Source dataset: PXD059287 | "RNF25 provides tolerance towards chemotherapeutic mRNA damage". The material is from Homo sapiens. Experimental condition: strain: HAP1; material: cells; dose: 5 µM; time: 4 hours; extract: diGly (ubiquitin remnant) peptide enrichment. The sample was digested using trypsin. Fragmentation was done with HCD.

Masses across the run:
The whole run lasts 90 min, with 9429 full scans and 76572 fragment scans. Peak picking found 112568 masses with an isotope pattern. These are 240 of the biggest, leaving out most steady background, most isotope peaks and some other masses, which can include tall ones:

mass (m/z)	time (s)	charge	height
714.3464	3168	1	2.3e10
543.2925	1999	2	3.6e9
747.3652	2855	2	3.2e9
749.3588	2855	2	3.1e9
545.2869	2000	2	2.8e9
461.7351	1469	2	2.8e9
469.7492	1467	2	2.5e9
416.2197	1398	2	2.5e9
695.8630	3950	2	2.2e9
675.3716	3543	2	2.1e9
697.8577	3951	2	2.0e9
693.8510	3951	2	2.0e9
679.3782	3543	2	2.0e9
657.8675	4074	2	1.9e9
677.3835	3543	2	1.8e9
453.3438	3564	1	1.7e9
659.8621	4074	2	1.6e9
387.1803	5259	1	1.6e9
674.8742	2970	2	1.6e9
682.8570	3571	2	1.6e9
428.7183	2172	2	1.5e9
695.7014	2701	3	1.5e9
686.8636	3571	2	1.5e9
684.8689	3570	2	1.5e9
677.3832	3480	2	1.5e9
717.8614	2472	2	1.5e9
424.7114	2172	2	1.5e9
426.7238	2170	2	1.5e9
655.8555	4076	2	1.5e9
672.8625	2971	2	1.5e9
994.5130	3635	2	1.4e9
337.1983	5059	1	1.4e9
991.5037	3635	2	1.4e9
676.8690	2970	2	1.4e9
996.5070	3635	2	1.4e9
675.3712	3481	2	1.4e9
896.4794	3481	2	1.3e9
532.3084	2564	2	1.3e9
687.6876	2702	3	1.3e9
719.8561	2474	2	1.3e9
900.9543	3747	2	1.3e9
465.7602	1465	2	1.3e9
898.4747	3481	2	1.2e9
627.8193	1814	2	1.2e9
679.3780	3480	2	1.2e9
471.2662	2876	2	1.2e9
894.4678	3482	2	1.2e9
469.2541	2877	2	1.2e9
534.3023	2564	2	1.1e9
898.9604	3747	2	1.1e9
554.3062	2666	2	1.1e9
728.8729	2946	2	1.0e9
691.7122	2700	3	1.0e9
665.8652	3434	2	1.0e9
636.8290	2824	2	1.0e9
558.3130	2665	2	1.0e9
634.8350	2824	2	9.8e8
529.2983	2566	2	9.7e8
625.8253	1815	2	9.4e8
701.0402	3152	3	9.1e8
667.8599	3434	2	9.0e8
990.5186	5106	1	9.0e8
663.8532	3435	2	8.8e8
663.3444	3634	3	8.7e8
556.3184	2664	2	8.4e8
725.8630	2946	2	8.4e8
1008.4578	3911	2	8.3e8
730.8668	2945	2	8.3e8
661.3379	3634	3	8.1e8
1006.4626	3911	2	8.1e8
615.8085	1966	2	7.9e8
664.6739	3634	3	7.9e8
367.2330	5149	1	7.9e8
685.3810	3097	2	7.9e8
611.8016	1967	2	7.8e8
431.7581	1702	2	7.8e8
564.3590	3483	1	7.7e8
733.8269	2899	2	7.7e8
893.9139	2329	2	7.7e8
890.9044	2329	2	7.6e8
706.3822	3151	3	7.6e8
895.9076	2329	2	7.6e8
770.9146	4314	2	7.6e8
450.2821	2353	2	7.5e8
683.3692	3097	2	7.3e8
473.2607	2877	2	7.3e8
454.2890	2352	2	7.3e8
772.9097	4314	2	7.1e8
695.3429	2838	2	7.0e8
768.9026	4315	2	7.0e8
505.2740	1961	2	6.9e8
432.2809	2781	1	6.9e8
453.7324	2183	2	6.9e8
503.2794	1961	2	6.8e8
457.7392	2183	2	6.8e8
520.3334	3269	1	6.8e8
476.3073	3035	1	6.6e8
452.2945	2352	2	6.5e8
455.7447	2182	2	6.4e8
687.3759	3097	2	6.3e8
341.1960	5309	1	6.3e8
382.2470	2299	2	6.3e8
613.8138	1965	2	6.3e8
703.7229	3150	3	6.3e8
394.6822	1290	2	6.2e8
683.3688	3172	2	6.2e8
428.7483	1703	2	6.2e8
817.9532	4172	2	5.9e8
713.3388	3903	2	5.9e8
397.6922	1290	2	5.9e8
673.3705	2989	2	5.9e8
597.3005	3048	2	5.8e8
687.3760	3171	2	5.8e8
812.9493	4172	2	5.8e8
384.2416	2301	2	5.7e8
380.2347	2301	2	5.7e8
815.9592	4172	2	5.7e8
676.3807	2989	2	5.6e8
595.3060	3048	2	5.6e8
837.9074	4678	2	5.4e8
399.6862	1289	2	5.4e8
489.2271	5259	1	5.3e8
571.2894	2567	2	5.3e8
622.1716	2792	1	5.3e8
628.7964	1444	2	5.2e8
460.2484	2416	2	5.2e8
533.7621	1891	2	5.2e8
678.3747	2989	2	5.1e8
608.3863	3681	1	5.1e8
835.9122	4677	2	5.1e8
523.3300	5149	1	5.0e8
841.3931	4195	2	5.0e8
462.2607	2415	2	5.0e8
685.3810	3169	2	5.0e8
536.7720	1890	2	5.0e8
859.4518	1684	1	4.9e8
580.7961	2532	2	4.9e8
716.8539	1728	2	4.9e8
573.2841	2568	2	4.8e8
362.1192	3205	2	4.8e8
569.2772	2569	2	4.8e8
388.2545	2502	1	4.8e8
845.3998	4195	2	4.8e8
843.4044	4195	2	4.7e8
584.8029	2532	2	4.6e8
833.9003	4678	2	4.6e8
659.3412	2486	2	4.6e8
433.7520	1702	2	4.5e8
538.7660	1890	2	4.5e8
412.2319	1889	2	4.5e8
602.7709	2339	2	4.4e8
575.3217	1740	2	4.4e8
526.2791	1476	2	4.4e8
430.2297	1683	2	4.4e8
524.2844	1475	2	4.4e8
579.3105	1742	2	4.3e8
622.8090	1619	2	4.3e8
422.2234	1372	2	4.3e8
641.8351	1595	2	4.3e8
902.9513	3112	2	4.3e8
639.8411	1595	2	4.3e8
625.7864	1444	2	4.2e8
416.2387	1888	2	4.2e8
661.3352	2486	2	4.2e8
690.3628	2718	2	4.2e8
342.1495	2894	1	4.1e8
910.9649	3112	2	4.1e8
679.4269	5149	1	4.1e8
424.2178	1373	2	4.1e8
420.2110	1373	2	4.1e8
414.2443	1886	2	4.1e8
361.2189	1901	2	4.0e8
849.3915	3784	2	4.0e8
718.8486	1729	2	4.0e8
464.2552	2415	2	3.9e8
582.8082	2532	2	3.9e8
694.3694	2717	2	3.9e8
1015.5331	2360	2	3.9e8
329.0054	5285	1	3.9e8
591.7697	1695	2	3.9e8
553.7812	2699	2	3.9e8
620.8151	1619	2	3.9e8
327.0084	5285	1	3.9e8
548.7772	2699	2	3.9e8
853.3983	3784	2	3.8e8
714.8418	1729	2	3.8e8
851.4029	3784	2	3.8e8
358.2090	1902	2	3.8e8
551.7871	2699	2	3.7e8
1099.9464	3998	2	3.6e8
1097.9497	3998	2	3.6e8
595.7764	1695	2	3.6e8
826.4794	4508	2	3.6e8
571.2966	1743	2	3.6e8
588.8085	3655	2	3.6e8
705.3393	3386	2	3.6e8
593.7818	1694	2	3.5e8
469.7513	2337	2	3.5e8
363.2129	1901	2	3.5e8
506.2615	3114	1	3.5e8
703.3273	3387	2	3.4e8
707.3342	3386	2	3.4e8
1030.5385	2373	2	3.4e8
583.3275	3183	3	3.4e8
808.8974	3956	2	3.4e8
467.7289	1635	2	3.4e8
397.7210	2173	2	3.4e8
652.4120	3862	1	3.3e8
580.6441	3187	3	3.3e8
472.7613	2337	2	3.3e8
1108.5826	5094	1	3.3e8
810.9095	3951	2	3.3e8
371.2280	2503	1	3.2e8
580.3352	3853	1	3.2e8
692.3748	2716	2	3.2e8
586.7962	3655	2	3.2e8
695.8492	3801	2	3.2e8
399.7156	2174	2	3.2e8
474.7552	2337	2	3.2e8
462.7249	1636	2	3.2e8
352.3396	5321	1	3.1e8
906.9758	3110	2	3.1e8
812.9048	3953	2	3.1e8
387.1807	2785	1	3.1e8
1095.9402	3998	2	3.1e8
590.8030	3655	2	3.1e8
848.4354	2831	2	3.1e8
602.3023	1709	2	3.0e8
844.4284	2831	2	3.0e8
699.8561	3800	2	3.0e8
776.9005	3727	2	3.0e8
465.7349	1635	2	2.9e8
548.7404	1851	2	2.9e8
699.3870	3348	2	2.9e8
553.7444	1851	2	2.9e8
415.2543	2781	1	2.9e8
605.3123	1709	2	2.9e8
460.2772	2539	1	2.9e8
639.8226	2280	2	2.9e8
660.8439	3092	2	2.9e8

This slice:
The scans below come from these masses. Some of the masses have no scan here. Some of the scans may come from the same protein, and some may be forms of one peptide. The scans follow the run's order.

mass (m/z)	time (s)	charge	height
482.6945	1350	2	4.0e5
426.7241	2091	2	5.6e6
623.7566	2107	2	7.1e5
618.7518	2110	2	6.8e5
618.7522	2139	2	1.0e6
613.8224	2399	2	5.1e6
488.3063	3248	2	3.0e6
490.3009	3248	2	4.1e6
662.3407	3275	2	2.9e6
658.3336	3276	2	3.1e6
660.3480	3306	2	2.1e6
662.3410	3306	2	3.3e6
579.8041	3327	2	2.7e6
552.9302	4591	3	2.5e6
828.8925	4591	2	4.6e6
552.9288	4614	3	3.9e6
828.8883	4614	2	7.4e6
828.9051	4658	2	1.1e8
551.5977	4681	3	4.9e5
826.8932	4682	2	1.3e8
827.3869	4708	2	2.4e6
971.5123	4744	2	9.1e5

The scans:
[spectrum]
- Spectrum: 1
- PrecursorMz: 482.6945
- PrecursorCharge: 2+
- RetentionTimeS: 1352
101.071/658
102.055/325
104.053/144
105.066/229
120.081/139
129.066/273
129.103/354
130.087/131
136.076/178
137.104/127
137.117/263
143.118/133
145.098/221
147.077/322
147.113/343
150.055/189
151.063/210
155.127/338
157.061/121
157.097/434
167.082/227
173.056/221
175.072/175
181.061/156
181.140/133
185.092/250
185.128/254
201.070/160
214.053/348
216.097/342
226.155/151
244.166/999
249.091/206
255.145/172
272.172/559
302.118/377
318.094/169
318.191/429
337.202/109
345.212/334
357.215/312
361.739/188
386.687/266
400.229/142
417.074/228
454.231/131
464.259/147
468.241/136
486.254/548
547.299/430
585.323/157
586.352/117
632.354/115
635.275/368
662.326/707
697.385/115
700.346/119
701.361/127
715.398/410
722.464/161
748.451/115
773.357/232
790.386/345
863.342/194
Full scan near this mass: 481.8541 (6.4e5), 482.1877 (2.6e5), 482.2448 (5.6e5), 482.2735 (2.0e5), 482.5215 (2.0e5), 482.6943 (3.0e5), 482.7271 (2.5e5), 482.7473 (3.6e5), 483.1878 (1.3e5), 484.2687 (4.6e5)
Best match: TC[+125.0477]SDDYK[+8.0142]
Posterior probability: 0.70
Also possible: none of these (prob. 0.30)
Source protein: Zinc finger MYM-type protein 2 (ZMYM2, Q9UBW7), if the peptide is right
Fragment assignments: y1 at 155.127 | y2 at 318.191 | y5 at 635.275 | y6 at 863.342 | y1-H2O at 137.117 | a2 at 302.118 | immonium Y at 136.076

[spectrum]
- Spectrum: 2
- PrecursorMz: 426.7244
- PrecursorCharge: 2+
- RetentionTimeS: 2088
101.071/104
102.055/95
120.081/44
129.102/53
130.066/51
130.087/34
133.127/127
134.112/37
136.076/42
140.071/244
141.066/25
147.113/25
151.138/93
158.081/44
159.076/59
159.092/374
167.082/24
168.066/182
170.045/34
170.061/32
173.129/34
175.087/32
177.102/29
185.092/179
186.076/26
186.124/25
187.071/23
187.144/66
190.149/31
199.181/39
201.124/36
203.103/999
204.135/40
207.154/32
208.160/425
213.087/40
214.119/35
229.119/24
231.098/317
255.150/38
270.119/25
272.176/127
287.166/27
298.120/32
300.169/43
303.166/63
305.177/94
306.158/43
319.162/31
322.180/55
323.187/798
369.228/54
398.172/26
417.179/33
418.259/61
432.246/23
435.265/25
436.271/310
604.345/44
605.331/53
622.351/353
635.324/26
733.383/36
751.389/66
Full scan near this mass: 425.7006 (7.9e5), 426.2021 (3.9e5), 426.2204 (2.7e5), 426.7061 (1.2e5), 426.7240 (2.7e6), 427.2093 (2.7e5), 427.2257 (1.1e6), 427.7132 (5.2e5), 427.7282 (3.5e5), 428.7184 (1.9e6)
Best match: TEWLDGK(+4)
Posterior probability: 0.99
Source protein: Peptidyl-prolyl cis-trans isomerase A (PPIA, P62937) (or a close relative)
Fragment assignments: y1 at 151.138 | y2 at 208.160 | y3 at 323.187 | y4 at 436.271 | y5 at 622.351 | y6 at 751.389 | b2 at 231.098 | b3 at 417.179 | y1-H2O at 133.127 | y1-NH3 at 134.112 | y2-H2O at 190.149 | y3-H2O at 305.177 | y3-NH3 at 306.158 | y4-H2O at 418.259 | y5-H2O at 604.345 | y5-NH3²⁺ at 303.166 | y6-H2O at 733.383 | b2-H2O at 213.087 | a2 at 203.103 | int. LD-CO at 201.124 | int. LD at 229.119 | int. WL-CO at 272.176 | int. WL at 300.169 | immonium E at 102.055 | immonium W at 159.092

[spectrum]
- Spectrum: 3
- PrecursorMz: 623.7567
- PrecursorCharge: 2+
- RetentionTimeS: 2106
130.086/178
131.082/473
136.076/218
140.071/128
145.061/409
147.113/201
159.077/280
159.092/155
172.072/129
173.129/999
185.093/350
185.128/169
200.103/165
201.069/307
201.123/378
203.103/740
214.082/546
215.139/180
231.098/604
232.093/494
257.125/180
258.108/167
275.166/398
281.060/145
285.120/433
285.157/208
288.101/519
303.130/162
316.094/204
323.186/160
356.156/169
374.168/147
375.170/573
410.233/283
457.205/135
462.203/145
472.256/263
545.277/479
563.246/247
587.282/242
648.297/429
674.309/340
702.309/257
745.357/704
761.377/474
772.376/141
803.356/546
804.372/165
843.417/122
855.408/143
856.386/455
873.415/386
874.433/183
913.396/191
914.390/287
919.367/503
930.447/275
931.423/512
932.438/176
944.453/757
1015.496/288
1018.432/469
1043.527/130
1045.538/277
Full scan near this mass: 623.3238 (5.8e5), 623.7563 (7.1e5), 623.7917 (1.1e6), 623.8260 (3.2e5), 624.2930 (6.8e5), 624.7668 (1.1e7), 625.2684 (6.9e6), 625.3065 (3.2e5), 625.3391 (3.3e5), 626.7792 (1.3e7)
Best match: SC[+125.0477]QTDDTWR[+10.0083]
Posterior probability: 0.90
Source protein: Zinc finger MYM-type protein 2 (ZMYM2, Q9UBW7)
Fragment assignments: y1 at 185.128 | y3 at 472.256 | y4 at 587.282 | y5 at 702.309 | y6 at 803.356 | y7 at 931.423 | b2 at 316.094 | y7-NH3 at 914.390 | y7-H2O²⁺ at 457.205 | a2 at 288.101 | immonium W at 159.092

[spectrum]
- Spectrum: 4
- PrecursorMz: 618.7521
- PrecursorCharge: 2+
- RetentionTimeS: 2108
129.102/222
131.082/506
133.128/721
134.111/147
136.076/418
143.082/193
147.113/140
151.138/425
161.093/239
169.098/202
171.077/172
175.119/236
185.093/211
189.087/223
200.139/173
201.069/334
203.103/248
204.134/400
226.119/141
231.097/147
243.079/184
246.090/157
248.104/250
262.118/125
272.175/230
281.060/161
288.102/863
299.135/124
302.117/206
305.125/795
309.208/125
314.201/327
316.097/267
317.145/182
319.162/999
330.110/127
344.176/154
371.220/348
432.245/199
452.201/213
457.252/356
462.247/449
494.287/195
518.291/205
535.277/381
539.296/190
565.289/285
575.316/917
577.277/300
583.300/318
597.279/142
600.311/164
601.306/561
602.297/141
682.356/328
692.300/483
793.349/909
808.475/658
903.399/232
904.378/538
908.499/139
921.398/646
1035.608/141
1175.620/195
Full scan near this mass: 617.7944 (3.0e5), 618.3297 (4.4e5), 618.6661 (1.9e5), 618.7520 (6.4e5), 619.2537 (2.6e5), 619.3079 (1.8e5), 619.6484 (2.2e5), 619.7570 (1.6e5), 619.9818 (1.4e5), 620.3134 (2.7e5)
Compared with scan 3, the neutral mass is about 10.01 Da lighter. The peaks in common include scan 3's b2. Moved by the same mass: scan 3's y1 to 175.119, y3 to 462.247, y4 to 577.277, y5 to 692.300, y6 to 793.349.
Best match: SC[+125.0477]QTDDTWR
Posterior probability: 0.90
Source protein: Zinc finger MYM-type protein 2 (ZMYM2, Q9UBW7)
Fragment assignments: y1 at 175.119 | y3 at 462.247 | y4 at 577.277 | y5 at 692.300 | y6 at 793.349 | b2 at 316.097 | y2-NH3 at 344.176 | y7-H2O at 903.399 | y7-NH3 at 904.378 | y7-H2O²⁺ at 452.201 | a2 at 288.102

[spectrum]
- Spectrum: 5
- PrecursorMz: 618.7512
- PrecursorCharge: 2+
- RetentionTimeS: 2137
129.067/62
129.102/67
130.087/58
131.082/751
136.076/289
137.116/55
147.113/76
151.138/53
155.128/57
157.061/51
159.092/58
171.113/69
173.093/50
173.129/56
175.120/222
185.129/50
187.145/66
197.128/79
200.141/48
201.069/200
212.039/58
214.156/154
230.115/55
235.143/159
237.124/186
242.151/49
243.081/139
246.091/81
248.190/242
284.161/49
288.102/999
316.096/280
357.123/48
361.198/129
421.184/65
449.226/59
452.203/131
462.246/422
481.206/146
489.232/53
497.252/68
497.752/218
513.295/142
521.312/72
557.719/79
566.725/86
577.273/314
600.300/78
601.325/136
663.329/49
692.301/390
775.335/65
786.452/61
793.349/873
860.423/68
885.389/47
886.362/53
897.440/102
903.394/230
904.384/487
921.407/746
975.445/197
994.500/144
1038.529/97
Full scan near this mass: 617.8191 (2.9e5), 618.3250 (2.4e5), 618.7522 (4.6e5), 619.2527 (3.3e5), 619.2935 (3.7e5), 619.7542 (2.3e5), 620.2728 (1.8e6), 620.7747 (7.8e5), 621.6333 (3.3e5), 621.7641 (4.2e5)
The same precursor as scan 4 and at about the same time. The peaks in common include that scan's b2, y1, y3, y4, y5 and y6.
Best match: SC[+125.0477]QTDDTWR
Posterior probability: 0.90
Source protein: Zinc finger MYM-type protein 2 (ZMYM2, Q9UBW7)
Fragment assignments: y1 at 175.120 | y2 at 361.198 | y3 at 462.246 | y4 at 577.273 | y5 at 692.301 | y6 at 793.349 | y7 at 921.407 | b2 at 316.096 | y6-H2O at 775.335 | y7-H2O at 903.394 | y7-NH3 at 904.384 | y7-H2O²⁺ at 452.203 | y8-NH3²⁺ at 566.725 | a2 at 288.102 | int. QT at 230.115 | int. C[+125.0477]Q at 357.123 | immonium W at 159.092

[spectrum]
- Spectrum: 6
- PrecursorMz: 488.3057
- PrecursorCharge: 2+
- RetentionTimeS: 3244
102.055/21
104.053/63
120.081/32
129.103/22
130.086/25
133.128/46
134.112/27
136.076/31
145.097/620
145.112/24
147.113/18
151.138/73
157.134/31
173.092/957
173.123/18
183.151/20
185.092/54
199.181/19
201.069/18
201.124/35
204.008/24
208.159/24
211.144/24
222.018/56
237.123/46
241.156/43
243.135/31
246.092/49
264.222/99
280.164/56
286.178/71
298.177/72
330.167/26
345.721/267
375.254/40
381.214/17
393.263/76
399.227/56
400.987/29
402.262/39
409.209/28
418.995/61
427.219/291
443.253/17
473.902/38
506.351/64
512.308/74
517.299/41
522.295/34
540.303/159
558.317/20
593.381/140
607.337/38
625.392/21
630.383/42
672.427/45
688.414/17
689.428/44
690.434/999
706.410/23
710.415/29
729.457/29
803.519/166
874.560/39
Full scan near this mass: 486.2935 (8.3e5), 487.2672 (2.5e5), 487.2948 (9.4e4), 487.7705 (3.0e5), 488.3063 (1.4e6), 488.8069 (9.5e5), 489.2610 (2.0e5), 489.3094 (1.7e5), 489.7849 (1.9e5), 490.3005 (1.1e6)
Best match: TALPSLELK(+4)
Posterior probability: 0.99
Source protein: ATP synthase subunit s, mitochondrial (DMAC2L, Q99766)
Fragment assignments: y1 at 151.138 | y2 at 264.222 | y3 at 393.263 | y4 at 506.351 | y5 at 593.381 | y6 at 690.434 | y6²⁺ at 345.721 | y7 at 803.519 | y7²⁺ at 402.262 | y8 at 874.560 | b2 at 173.092 | b3 at 286.178 | y1-H2O at 133.128 | y1-NH3 at 134.112 | y3-H2O at 375.254 | y6-H2O at 672.427 | a2 at 145.097 | int. LP-CO at 183.151 | int. PS at 185.092 | int. SL at 201.124 | int. LP at 211.144 | int. LE at 243.135 | int. LPS-H2O at 280.164 | int. LPS at 298.177 | int. SLE at 330.167 | int. PSLE at 427.219 | int. SLEL at 443.253 | int. PSLEL at 540.303 | immonium E at 102.055

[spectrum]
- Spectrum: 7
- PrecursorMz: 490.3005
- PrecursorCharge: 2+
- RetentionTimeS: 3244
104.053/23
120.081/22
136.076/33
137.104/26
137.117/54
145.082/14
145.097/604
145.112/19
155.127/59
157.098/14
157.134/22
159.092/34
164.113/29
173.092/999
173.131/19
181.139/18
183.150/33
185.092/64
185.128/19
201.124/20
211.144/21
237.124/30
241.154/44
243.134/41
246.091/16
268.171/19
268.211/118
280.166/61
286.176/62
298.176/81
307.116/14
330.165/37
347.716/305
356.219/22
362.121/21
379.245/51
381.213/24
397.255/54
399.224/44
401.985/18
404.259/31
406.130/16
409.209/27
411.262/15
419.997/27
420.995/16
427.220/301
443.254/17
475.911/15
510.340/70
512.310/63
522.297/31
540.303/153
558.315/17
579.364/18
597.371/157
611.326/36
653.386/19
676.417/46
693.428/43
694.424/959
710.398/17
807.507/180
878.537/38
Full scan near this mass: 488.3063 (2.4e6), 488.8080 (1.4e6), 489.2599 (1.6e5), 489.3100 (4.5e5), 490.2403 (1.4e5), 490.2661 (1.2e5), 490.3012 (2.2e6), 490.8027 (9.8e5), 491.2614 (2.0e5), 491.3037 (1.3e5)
Relative to scan 6, the neutral mass is about 3.99 Da heavier. Recurring here: scan 6's b2 and b3. Moved by the same mass: that scan's y1 to 155.127, y2 to 268.211, y3 to 397.255, y4 to 510.340, y5 to 597.371.
Best match: TALPSLELK(+8)
Posterior probability: 0.99
Source protein: ATP synthase subunit s, mitochondrial (DMAC2L, Q99766)
Fragment assignments: y1 at 155.127 | y2 at 268.211 | y3 at 397.255 | y4 at 510.340 | y5 at 597.371 | y6 at 694.424 | y6²⁺ at 347.716 | y7 at 807.507 | y7²⁺ at 404.259 | y8 at 878.537 | b2 at 173.092 | b3 at 286.176 | y1-H2O at 137.117 | y3-H2O at 379.245 | y5-H2O at 579.364 | y6-H2O at 676.417 | a2 at 145.097 | int. PS-CO at 157.098 | int. AL-CO at 157.134 | int. SL-CO at 173.131 | int. LP-CO at 183.150 | int. PS at 185.092 | int. AL at 185.128 | int. SL at 201.124 | int. LP at 211.144 | int. LE at 243.134 | int. LPS-H2O at 280.166 | int. LPS at 298.176 | int. SLE at 330.165 | int. LEL at 356.219 | int. LPSL at 411.262 | int. PSLE at 427.220 | int. SLEL at 443.254 | int. PSLEL at 540.303

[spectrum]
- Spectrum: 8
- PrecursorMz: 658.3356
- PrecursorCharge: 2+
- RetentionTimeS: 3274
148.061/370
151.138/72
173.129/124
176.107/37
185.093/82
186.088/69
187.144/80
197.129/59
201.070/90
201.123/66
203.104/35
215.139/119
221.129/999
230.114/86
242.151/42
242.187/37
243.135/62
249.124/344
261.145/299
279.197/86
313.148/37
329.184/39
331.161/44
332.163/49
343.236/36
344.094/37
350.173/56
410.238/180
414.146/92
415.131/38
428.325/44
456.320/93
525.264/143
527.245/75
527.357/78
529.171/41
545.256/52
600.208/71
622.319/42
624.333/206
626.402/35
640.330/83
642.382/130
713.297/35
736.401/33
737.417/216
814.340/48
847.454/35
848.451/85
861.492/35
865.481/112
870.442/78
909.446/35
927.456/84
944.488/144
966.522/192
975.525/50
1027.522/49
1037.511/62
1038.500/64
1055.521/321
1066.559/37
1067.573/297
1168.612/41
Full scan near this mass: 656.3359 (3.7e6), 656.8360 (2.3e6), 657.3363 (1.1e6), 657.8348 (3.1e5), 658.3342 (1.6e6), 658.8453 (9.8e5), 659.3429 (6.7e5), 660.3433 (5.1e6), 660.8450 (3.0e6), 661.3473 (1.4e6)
Best match: KITIADC[+125.0477]GQLE
Posterior probability: 0.90
Source protein: Peptidyl-prolyl cis-trans isomerase A (PPIA, P62937)
Fragment assignments: y1 at 148.061 | y2 at 261.145 | b2 at 242.187 | b3 at 343.236 | b4 at 456.320 | b5 at 527.357 | b6 at 642.382 | b7 at 870.442 | b8 at 927.456 | b9 at 1055.521 | b10 at 1168.612 | y2-H2O at 243.135 | b8-H2O at 909.446 | b9-H2O at 1037.511 | b9-NH3 at 1038.500 | a4 at 428.325 | a9 at 1027.522 | int. C[+125.0477]GQ at 414.146 | int. ADC[+125.0477] at 415.131 | int. DC[+125.0477]GQ at 529.171

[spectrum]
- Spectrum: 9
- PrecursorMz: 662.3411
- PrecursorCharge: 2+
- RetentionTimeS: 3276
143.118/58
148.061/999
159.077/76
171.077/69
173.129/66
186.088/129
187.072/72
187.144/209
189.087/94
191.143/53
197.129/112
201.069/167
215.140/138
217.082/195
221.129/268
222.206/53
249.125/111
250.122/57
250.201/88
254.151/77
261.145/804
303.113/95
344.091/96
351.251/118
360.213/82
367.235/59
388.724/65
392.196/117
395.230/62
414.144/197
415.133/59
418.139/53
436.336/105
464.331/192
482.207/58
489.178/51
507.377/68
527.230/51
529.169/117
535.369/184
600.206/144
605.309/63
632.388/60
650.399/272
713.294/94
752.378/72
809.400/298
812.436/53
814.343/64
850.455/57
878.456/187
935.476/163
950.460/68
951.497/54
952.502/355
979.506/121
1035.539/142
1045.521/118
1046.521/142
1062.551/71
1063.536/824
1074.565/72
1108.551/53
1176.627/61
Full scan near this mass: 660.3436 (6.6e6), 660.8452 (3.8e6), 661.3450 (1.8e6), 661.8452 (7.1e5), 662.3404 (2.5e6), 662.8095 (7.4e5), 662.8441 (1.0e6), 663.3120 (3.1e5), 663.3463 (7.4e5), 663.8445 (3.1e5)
Against scan 8, the neutral mass is about 8.01 Da heavier. Recurring here: scan 8's y1 and y2. Moved by the same mass: scan 8's b2 to 250.201, b3 to 351.251, b4 to 464.331, b5 to 535.369, b6 to 650.399.
Best match: K[+8.0142]ITIADC[+125.0477]GQLE
Posterior probability: 0.90
Source protein: Peptidyl-prolyl cis-trans isomerase A (PPIA, P62937)
Fragment assignments: y1 at 148.061 | y2 at 261.145 | b2 at 250.201 | b3 at 351.251 | b4 at 464.331 | b5 at 535.369 | b6 at 650.399 | b7 at 878.456 | b8 at 935.476 | b9 at 1063.536 | b10 at 1176.627 | b6-H2O at 632.388 | b9-H2O at 1045.521 | b9-NH3 at 1046.521 | a2 at 222.206 | a4 at 436.336 | a5 at 507.377 | a7 at 850.455 | a9 at 1035.539 | int. AD-CO at 159.077 | int. GQ at 186.088 | int. AD at 187.072 | int. IT-CO at 187.144 | int. IT-H2O at 197.129 | int. IT at 215.140 | int. DC[+125.0477] at 344.091 | int. C[+125.0477]GQ at 414.144 | int. C[+125.0477]GQL at 527.230 | int. DC[+125.0477]GQ at 529.169

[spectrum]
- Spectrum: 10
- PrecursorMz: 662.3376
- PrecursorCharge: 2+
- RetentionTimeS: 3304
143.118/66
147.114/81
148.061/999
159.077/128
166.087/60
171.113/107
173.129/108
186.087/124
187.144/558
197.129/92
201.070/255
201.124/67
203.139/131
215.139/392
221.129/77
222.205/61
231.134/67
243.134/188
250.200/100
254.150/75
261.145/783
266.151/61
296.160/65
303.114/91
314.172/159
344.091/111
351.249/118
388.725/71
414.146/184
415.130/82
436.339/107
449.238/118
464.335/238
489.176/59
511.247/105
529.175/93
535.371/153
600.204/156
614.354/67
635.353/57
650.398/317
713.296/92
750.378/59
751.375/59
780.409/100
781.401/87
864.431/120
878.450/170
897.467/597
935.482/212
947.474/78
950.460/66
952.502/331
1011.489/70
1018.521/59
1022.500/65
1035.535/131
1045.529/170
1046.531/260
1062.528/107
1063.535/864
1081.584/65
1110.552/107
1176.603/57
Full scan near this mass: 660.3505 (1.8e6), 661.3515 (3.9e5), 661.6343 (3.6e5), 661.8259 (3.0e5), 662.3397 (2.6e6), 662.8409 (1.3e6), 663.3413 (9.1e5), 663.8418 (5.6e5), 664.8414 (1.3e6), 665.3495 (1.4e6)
The same precursor as scan 9 and at about the same time. The peaks in common include scan 9's b4, b5, b6, b7, b8, b9, y1 and y2.
Best match: K[+8.0142]ITIADC[+125.0477]GQLE
Posterior probability: 0.90
Source protein: Peptidyl-prolyl cis-trans isomerase A (PPIA, P62937)
Fragment assignments: y1 at 148.061 | y2 at 261.145 | b2 at 250.200 | b3 at 351.249 | b4 at 464.335 | b5 at 535.371 | b6 at 650.398 | b7 at 878.450 | b8 at 935.482 | b9 at 1063.535 | y2-H2O at 243.134 | b9-H2O at 1045.529 | a2 at 222.205 | a4 at 436.339 | a9 at 1035.535 | int. GQ at 186.087 | int. IT-CO at 187.144 | int. IT-H2O at 197.129 | int. IT at 215.139 | int. DC[+125.0477] at 344.091 | int. C[+125.0477]GQ at 414.146 | int. ADC[+125.0477] at 415.130 | int. DC[+125.0477]GQ at 529.175

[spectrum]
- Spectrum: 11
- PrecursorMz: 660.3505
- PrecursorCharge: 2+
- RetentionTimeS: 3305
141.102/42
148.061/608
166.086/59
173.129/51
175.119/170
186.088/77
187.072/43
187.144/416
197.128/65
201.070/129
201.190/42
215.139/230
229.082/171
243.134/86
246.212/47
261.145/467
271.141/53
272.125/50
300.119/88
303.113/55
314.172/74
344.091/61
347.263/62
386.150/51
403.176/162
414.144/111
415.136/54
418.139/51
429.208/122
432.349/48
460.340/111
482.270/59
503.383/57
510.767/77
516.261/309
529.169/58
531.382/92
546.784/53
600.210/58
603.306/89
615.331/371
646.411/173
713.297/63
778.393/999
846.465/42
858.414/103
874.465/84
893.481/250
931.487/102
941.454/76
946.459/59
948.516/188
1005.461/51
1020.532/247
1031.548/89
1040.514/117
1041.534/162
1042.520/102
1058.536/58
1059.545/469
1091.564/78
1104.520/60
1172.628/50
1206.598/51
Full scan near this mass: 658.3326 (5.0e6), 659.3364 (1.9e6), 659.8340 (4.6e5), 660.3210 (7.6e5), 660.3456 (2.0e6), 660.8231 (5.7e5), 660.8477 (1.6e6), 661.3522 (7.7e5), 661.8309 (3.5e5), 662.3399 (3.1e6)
Against scan 8, the neutral mass is about 4.03 Da heavier. Recurring here: that scan's y1 and y2. Moved by the same mass: scan 8's b2 to 246.212, b3 to 347.263, b4 to 460.340, b5 to 531.382, b6 to 646.411.
Best match: K[+4.0251]ITIADC[+125.0477]GQLE
Posterior probability: 0.90
Source protein: Peptidyl-prolyl cis-trans isomerase A (PPIA, P62937)
Fragment assignments: y1 at 148.061 | y2 at 261.145 | b2 at 246.212 | b3 at 347.263 | b4 at 460.340 | b5 at 531.382 | b6 at 646.411 | b7 at 874.465 | b8 at 931.487 | b9 at 1059.545 | b10 at 1172.628 | y2-H2O at 243.134 | b9-H2O at 1041.534 | b9-NH3 at 1042.520 | a4 at 432.349 | a5 at 503.383 | a7 at 846.465 | a9 at 1031.548 | int. C[+125.0477]GQ at 414.144 | int. DC[+125.0477]GQ at 529.169

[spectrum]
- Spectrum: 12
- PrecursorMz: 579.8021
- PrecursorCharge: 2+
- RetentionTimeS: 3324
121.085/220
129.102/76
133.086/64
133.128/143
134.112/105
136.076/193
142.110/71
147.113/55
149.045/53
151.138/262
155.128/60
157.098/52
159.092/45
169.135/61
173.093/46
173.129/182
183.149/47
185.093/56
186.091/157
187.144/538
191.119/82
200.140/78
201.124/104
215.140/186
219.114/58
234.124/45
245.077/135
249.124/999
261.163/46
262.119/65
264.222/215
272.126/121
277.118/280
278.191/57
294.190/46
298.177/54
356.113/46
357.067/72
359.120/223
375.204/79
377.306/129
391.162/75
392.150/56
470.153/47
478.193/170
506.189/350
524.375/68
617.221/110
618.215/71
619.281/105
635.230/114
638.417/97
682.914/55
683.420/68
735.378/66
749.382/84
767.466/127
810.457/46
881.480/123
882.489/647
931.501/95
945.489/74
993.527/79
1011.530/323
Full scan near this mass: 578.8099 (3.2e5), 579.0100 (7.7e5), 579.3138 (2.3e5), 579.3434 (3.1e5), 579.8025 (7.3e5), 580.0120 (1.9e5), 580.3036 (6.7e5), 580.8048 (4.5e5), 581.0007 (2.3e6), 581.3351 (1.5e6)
Best match: FEDENFILK(+4)
Posterior probability: 0.99
Source protein: Peptidyl-prolyl cis-trans isomerase A (PPIA, P62937)
Fragment assignments: y1 at 151.138 | y2 at 264.222 | y3 at 377.306 | y4 at 524.375 | y5 at 638.417 | y6 at 767.466 | y7 at 882.489 | y8 at 1011.530 | b2 at 277.118 | b3 at 392.150 | b5 at 635.230 | y1-H2O at 133.128 | y1-NH3 at 134.112 | y8-H2O at 993.527 | b5-H2O at 617.221 | a2 at 249.124 | int. NF-CO at 234.124 | int. ED at 245.077 | int. NF at 262.119 | int. DEN at 359.120 | int. NFI at 375.204 | int. ENF at 391.162 | int. DENF at 506.189

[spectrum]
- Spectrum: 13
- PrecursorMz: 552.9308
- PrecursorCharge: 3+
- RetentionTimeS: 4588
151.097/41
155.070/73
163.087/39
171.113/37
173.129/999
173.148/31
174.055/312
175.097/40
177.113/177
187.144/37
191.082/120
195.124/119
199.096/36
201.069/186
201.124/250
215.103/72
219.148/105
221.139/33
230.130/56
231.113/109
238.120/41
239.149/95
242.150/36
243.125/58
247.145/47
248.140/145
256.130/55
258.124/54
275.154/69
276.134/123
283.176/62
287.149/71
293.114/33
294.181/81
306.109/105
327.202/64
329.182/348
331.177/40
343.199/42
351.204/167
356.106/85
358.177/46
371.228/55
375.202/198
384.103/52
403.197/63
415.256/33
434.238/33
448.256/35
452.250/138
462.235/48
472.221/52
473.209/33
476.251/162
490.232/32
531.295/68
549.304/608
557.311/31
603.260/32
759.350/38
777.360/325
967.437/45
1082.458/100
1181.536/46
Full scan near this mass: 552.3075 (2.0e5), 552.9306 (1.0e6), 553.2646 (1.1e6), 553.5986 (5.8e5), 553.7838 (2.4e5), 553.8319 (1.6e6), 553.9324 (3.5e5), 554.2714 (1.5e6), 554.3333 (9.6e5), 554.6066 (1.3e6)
Best match: SIQFVDW[+3.9949]C[+125.0477]PTGFK
Posterior probability: 0.40
Also possible: none of these (prob. 0.60)
Source protein: Tubulin alpha-1B chain (TUBA1B, P68363) (or a close relative), if the peptide is right
Fragment assignments: y2 at 294.181 | y3 at 351.204 | y4 at 452.250 | y5 at 549.304 | y5²⁺ at 275.154 | y6 at 777.360 | y7 at 967.437 | y8 at 1082.458 | y9 at 1181.536 | b2 at 201.124 | b3 at 329.182 | b4 at 476.251 | y4-H2O at 434.238 | y5-H2O at 531.295 | y6-H2O at 759.350 | b5-H2O at 557.311 | a2 at 173.129 | a4 at 448.256 | int. VD at 215.103 | int. FV-CO at 219.148 | int. PTG-H2O at 238.120 | int. IQ at 242.150 | int. FV at 247.145 | int. QF-CO at 248.140 | int. PTG at 256.130 | int. QF at 276.134 | int. DW[+3.9949] at 306.109 | int. QFV at 375.202 | int. PTGF at 403.197 | int. QFVD at 490.232

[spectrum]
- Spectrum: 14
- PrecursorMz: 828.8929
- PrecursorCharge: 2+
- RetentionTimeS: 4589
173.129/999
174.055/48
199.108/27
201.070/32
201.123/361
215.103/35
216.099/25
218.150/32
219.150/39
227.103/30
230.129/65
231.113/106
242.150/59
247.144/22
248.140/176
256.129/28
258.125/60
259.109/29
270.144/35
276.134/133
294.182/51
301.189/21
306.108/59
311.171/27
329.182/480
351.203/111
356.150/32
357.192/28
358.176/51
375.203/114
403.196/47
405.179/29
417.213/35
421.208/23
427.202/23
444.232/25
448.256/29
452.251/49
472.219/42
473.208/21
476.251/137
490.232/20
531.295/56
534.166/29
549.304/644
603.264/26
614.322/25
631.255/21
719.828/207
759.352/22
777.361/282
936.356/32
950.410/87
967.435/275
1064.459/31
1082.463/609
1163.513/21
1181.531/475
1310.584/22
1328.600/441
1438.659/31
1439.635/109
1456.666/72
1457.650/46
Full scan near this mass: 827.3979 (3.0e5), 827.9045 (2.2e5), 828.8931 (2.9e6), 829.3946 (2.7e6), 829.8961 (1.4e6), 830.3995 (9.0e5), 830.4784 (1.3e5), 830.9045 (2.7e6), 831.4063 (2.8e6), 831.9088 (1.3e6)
Best match: SIQFVDW[+3.9949]C[+125.0477]PTGFK
Posterior probability: 0.40
Also possible: none of these (prob. 0.60)
Source protein: Tubulin alpha-1B chain (TUBA1B, P68363) (or a close relative), if the peptide is right
Fragment assignments: y2 at 294.182 | y3 at 351.203 | y4 at 452.251 | y5 at 549.304 | y6 at 777.361 | y7 at 967.435 | y8 at 1082.463 | y9 at 1181.531 | y10 at 1328.600 | y11 at 1456.666 | b2 at 201.123 | b3 at 329.182 | b4 at 476.251 | y5-H2O at 531.295 | y6-H2O at 759.352 | y7-NH3 at 950.410 | y8-H2O at 1064.459 | y9-H2O at 1163.513 | y10-H2O at 1310.584 | y11-H2O at 1438.659 | y11-NH3 at 1439.635 | y11-H2O²⁺ at 719.828 | b3-H2O at 311.171 | a2 at 173.129 | a3 at 301.189 | a4 at 448.256 | int. PT at 199.108 | int. VD at 215.103 | int. FV-CO at 219.150 | int. IQ at 242.150 | int. FV at 247.144 | int. QF-CO at 248.140 | int. PTG at 256.129 | int. QF at 276.134 | int. DW[+3.9949] at 306.108 | int. QFV at 375.203 | int. PTGF at 403.196 | int. VDW[+3.9949] at 405.179 | int. QFVD at 490.232 | int. DW[+3.9949]C[+125.0477] at 534.166

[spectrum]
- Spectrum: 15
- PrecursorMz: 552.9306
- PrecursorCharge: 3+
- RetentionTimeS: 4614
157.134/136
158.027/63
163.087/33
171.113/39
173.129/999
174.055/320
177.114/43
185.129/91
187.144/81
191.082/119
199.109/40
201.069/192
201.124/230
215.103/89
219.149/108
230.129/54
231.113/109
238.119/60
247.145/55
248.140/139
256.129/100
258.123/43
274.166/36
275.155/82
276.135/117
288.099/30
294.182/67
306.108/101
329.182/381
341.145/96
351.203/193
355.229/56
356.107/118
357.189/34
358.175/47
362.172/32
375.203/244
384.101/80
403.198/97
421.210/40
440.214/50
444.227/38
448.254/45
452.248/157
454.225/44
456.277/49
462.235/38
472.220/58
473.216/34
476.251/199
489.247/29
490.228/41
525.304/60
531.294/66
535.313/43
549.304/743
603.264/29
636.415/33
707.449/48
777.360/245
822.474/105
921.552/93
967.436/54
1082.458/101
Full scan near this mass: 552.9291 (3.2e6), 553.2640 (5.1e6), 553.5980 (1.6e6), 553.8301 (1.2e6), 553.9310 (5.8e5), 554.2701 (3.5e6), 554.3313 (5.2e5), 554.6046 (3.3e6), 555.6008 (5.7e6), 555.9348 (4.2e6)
Best match: SIQFVDW[+3.9949]C[+125.0477]PTGFK
Posterior probability: 0.40
Also possible: none of these (prob. 0.60)
Source protein: Tubulin alpha-1B chain (TUBA1B, P68363) (or a close relative), if the peptide is right
Fragment assignments: y2 at 294.182 | y3 at 351.203 | y4 at 452.248 | y5 at 549.304 | y5²⁺ at 275.155 | y6 at 777.360 | y7 at 967.436 | y8 at 1082.458 | b2 at 201.124 | b3 at 329.182 | b4 at 476.251 | y5-H2O at 531.294 | a2 at 173.129 | a4 at 448.254 | int. PT-CO at 171.113 | int. PT at 199.109 | int. VD at 215.103 | int. FV-CO at 219.149 | int. PTG-H2O at 238.119 | int. FV at 247.145 | int. QF-CO at 248.140 | int. PTG at 256.129 | int. QF at 276.135 | int. DW[+3.9949] at 306.108 | int. FVD at 362.172 | int. QFV at 375.203 | int. PTGF at 403.198 | int. QFVD at 490.228

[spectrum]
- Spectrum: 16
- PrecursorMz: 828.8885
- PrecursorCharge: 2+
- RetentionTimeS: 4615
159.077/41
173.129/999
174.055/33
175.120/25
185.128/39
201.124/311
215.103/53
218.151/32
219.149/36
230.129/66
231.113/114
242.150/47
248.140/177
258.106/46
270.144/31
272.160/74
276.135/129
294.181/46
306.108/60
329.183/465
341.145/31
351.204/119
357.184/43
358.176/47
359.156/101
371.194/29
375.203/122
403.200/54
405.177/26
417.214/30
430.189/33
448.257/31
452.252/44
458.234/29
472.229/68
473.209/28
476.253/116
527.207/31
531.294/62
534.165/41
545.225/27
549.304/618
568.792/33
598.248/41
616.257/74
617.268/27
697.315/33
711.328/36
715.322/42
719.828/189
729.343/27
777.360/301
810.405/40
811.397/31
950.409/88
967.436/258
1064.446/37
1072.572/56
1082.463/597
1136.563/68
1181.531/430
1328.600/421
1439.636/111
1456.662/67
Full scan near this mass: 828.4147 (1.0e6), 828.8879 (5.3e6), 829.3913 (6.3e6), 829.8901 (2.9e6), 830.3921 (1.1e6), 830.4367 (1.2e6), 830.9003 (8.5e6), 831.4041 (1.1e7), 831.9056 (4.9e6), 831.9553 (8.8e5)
Best match: SIQFVDW[+3.9949]C[+125.0477]PTGFK
Posterior probability: 0.40
Also possible: none of these (prob. 0.60)
Source protein: Tubulin alpha-1B chain (TUBA1B, P68363) (or a close relative), if the peptide is right
Fragment assignments: y2 at 294.181 | y3 at 351.204 | y4 at 452.252 | y5 at 549.304 | y6 at 777.360 | y7 at 967.436 | y8 at 1082.463 | y9 at 1181.531 | y10 at 1328.600 | y11 at 1456.662 | b2 at 201.124 | b3 at 329.183 | b4 at 476.253 | y5-H2O at 531.294 | y7-NH3 at 950.409 | y8-H2O at 1064.446 | y11-NH3 at 1439.636 | y11-H2O²⁺ at 719.828 | a2 at 173.129 | a4 at 448.257 | int. TG at 159.077 | int. VD at 215.103 | int. IQ at 242.150 | int. QF-CO at 248.140 | int. QF at 276.135 | int. DW[+3.9949] at 306.108 | int. QFV at 375.203 | int. PTGF at 403.200 | int. VDW[+3.9949] at 405.177 | int. DW[+3.9949]C[+125.0477] at 534.165

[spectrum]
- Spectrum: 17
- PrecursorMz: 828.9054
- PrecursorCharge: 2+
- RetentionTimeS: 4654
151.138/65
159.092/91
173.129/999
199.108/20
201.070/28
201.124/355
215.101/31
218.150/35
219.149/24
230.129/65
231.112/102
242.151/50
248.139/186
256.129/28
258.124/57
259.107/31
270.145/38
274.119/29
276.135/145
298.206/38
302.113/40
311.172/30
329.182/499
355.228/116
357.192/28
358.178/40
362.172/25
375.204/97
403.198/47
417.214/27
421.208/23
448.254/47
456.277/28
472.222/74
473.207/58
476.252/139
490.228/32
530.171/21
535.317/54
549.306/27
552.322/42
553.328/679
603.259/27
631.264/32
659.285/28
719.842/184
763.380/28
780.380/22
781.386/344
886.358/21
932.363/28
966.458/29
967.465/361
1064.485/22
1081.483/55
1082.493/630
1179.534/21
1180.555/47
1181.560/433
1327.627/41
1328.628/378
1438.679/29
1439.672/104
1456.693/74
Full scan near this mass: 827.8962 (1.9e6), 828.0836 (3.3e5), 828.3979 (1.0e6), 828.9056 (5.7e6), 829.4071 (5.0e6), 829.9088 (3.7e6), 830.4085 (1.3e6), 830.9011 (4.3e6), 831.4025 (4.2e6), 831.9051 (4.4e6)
Best match: SIQFVDWC[+125.0477]PTGFK[+4.0251]
Posterior probability: 0.90
Source protein: Tubulin alpha-1B chain (TUBA1B, P68363) (or a close relative)
Fragment assignments: y1 at 151.138 | y2 at 298.206 | y3 at 355.228 | y4 at 456.277 | y5 at 553.328 | y6 at 781.386 | y7 at 967.465 | y8 at 1082.493 | y9 at 1181.560 | y10 at 1328.628 | y11 at 1456.693 | b2 at 201.124 | b3 at 329.182 | b4 at 476.252 | y5-H2O at 535.317 | y6-H2O at 763.380 | y8-H2O at 1064.485 | y11-H2O at 1438.679 | y11-NH3 at 1439.672 | y11-H2O²⁺ at 719.842 | b3-H2O at 311.172 | a2 at 173.129 | a4 at 448.254 | int. PT at 199.108 | int. VD at 215.101 | int. IQ at 242.151 | int. QF-CO at 248.139 | int. PTG at 256.129 | int. DW-CO at 274.119 | int. QF at 276.135 | int. DW at 302.113 | int. FVD at 362.172 | int. QFV at 375.204 | int. PTGF at 403.198 | int. QFVD at 490.228 | int. DWC[+125.0477] at 530.171 | immonium W at 159.092

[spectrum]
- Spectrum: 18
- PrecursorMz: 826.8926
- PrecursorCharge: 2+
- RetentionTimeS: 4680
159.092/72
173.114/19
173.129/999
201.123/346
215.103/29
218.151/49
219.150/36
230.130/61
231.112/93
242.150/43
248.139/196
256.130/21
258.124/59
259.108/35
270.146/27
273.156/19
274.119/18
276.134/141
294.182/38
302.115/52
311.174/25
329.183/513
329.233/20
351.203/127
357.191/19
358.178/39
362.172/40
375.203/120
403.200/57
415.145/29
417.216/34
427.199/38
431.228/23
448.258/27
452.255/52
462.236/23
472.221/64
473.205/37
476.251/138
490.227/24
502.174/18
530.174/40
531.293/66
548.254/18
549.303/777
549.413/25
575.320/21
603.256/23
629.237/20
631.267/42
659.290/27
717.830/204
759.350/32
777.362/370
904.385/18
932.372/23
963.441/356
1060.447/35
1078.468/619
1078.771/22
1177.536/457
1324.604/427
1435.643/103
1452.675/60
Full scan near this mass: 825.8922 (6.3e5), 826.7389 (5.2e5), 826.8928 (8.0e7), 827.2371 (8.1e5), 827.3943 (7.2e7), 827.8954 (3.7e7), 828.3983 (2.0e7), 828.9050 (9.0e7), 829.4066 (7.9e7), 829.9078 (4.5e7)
Compared with scan 17, the neutral mass is about 4.03 Da lighter. Shared peaks include scan 17's b2, b3 and b4. Shifted by that mass: scan 17's y2 to 294.182, y3 to 351.203, y4 to 452.255, y5 to 549.303, y6 to 777.362.
Best match: SIQFVDWC[+125.0477]PTGFK
Posterior probability: 0.90
Source protein: Tubulin alpha-1B chain (TUBA1B, P68363) (or a close relative)
Fragment assignments: y2 at 294.182 | y3 at 351.203 | y4 at 452.255 | y5 at 549.303 | y6 at 777.362 | y7 at 963.441 | y8 at 1078.468 | y9 at 1177.536 | y10 at 1324.604 | y11 at 1452.675 | b2 at 201.123 | b3 at 329.183 | b4 at 476.251 | b5 at 575.320 | y5-H2O at 531.293 | y6-H2O at 759.350 | y11-NH3 at 1435.643 | y11-H2O²⁺ at 717.830 | b3-H2O at 311.174 | a2 at 173.129 | a4 at 448.258 | int. VD at 215.103 | int. IQ at 242.150 | int. QF-CO at 248.139 | int. PTG at 256.130 | int. DW-CO at 274.119 | int. QF at 276.134 | int. DW at 302.115 | int. FVD at 362.172 | int. QFV at 375.203 | int. PTGF at 403.200 | int. WC[+125.0477] at 415.145 | int. QFVD at 490.227 | int. DWC[+125.0477] at 530.174 | int. FVDW at 548.254 | int. VDWC[+125.0477] at 629.237 | immonium W at 159.092

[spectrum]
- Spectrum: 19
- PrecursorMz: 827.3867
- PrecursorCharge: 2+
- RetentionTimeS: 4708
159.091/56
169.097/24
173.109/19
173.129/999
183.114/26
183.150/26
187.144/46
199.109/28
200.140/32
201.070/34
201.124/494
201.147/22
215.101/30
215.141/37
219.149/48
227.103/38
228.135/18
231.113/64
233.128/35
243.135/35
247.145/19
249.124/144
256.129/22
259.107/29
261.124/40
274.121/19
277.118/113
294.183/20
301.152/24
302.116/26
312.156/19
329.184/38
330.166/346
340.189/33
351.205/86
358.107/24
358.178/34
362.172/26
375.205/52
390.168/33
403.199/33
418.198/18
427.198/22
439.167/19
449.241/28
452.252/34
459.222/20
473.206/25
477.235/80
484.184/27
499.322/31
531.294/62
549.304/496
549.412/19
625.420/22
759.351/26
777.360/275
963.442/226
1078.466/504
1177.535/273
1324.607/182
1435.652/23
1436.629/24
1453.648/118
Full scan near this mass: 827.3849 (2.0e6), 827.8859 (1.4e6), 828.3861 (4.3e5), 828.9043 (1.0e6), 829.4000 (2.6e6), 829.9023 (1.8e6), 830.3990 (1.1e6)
Relative to scan 18, this peptide measures about 0.99 Da heavier. The peaks in common include that scan's y3, y4, y5, y6, y7, y8, y9 and y10. Shifted by that mass: that scan's b3 to 330.166, b4 to 477.235, y11 to 1453.648.
Best match: SIQ[+0.9840]FVDWC[+125.0477]PTGFK
Posterior probability: 0.90
Source protein: Tubulin alpha-1B chain (TUBA1B, P68363) (or a close relative)
Fragment assignments: y2 at 294.183 | y3 at 351.205 | y4 at 452.252 | y5 at 549.304 | y6 at 777.360 | y7 at 963.442 | y8 at 1078.466 | y9 at 1177.535 | y10 at 1324.607 | y11 at 1453.648 | b2 at 201.124 | b3 at 330.166 | b4 at 477.235 | y5-H2O at 531.294 | y6-H2O at 759.351 | y11-NH3 at 1436.629 | b2-H2O at 183.114 | b3-H2O at 312.156 | b4-H2O at 459.222 | a2 at 173.129 | a4 at 449.241 | int. PT at 199.109 | int. VD at 215.101 | int. IQ[+0.9840]-CO at 215.141 | int. FV-CO at 219.149 | int. IQ[+0.9840] at 243.135 | int. FV at 247.145 | int. Q[+0.9840]F-CO at 249.124 | int. PTG at 256.129 | int. DW-CO at 274.121 | int. Q[+0.9840]F at 277.118 | int. DW at 302.116 | int. FVD at 362.172 | int. PTGF at 403.199 | int. C[+125.0477]PTG at 484.184 | immonium W at 159.091

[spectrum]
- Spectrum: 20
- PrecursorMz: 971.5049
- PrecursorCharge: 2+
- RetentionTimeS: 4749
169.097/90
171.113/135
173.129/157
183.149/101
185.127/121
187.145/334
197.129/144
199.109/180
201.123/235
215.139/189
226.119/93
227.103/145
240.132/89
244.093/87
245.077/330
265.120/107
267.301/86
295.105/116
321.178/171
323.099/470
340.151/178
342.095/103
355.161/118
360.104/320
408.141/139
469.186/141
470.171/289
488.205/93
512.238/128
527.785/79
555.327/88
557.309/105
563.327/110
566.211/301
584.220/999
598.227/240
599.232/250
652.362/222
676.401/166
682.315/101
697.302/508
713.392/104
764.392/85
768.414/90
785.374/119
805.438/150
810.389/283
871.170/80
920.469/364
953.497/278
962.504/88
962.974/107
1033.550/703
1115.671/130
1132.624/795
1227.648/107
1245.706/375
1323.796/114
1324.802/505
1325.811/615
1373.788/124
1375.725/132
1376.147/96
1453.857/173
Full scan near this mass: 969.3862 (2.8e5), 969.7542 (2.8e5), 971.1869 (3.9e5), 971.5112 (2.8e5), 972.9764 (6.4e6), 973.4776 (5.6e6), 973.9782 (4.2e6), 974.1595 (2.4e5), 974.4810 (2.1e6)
Best match: (pyro)-QLDEDLLVLDELK(gg)SSK
Posterior probability: 0.95
Source protein: Zinc finger MYM-type protein 2 (ZMYM2, Q9UBW7)
Fragment assignments: y3 at 321.178 | y5 at 676.401 | y6 at 805.438 | y7 at 920.469 | y8 at 1033.550 | y9 at 1132.624 | y10 at 1245.706 | b3 at 340.151 | b4 at 469.186 | b5 at 584.220 | b6 at 697.302 | b7 at 810.389 | b5-H2O at 566.211 | a2 at 197.129 | parent-H2O²⁺ at 962.504 | int. DE at 245.077 | int. DED-H2O at 342.095 | int. DED at 360.104

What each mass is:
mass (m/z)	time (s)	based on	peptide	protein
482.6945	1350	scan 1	TC[+125.0477]SDDYK[+8.0142] (uncertain)	ZMYM2, if the peptide is right
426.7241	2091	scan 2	TEWLDGK(+4)	PPIA (or a close relative)
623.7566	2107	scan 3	SC[+125.0477]QTDDTWR[+10.0083]	ZMYM2
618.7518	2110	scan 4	SC[+125.0477]QTDDTWR	ZMYM2
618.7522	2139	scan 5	SC[+125.0477]QTDDTWR	ZMYM2
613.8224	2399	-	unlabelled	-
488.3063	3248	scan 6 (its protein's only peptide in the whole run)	TALPSLELK(+4)	DMAC2L (rests on one peptide)
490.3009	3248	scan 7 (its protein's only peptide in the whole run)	TALPSLELK(+8)	DMAC2L (rests on one peptide)
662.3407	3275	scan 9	K[+8.0142]ITIADC[+125.0477]GQLE	PPIA
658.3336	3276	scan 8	KITIADC[+125.0477]GQLE	PPIA
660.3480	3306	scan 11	K[+4.0251]ITIADC[+125.0477]GQLE	PPIA
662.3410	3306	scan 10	K[+8.0142]ITIADC[+125.0477]GQLE	PPIA
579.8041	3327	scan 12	FEDENFILK(+4)	PPIA
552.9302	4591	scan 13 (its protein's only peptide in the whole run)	SIQFVDW[+3.9949]C[+125.0477]PTGFK (only a guess)	TUBA1B (or a close relative), if the peptide is right (rests on one peptide)
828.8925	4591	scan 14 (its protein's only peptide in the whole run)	SIQFVDW[+3.9949]C[+125.0477]PTGFK (only a guess)	TUBA1B (or a close relative), if the peptide is right (rests on one peptide)
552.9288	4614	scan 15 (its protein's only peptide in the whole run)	SIQFVDW[+3.9949]C[+125.0477]PTGFK (only a guess)	TUBA1B (or a close relative), if the peptide is right (rests on one peptide)
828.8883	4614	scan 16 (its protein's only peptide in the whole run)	SIQFVDW[+3.9949]C[+125.0477]PTGFK (only a guess)	TUBA1B (or a close relative), if the peptide is right (rests on one peptide)
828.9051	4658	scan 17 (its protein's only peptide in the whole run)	SIQFVDWC[+125.0477]PTGFK[+4.0251]	TUBA1B (or a close relative) (rests on one peptide)
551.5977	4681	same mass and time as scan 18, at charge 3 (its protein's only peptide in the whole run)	SIQFVDWC[+125.0477]PTGFK	TUBA1B (or a close relative) (rests on one peptide)
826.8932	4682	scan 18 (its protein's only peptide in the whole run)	SIQFVDWC[+125.0477]PTGFK	TUBA1B (or a close relative) (rests on one peptide)
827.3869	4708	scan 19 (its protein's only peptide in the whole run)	SIQ[+0.9840]FVDWC[+125.0477]PTGFK	TUBA1B (or a close relative) (rests on one peptide)
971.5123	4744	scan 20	(pyro)-QLDEDLLVLDELK(gg)SSK	ZMYM2

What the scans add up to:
- Scans 2, 8, 9, 10, 11 and 12: 3 peptides of Peptidyl-prolyl cis-trans isomerase A (PPIA, P62937). These scans cover residues 83-91, 119-125 and 155-165 of its 165 residues. 1 of the peptides could also come from a close relative.
- Scans 3, 4, 5 and 20: 2 peptides of Zinc finger MYM-type protein 2 (ZMYM2, Q9UBW7). These scans cover residues 871-879 and 1087-1102 of its 1377 residues. Scan 1 may belong here too.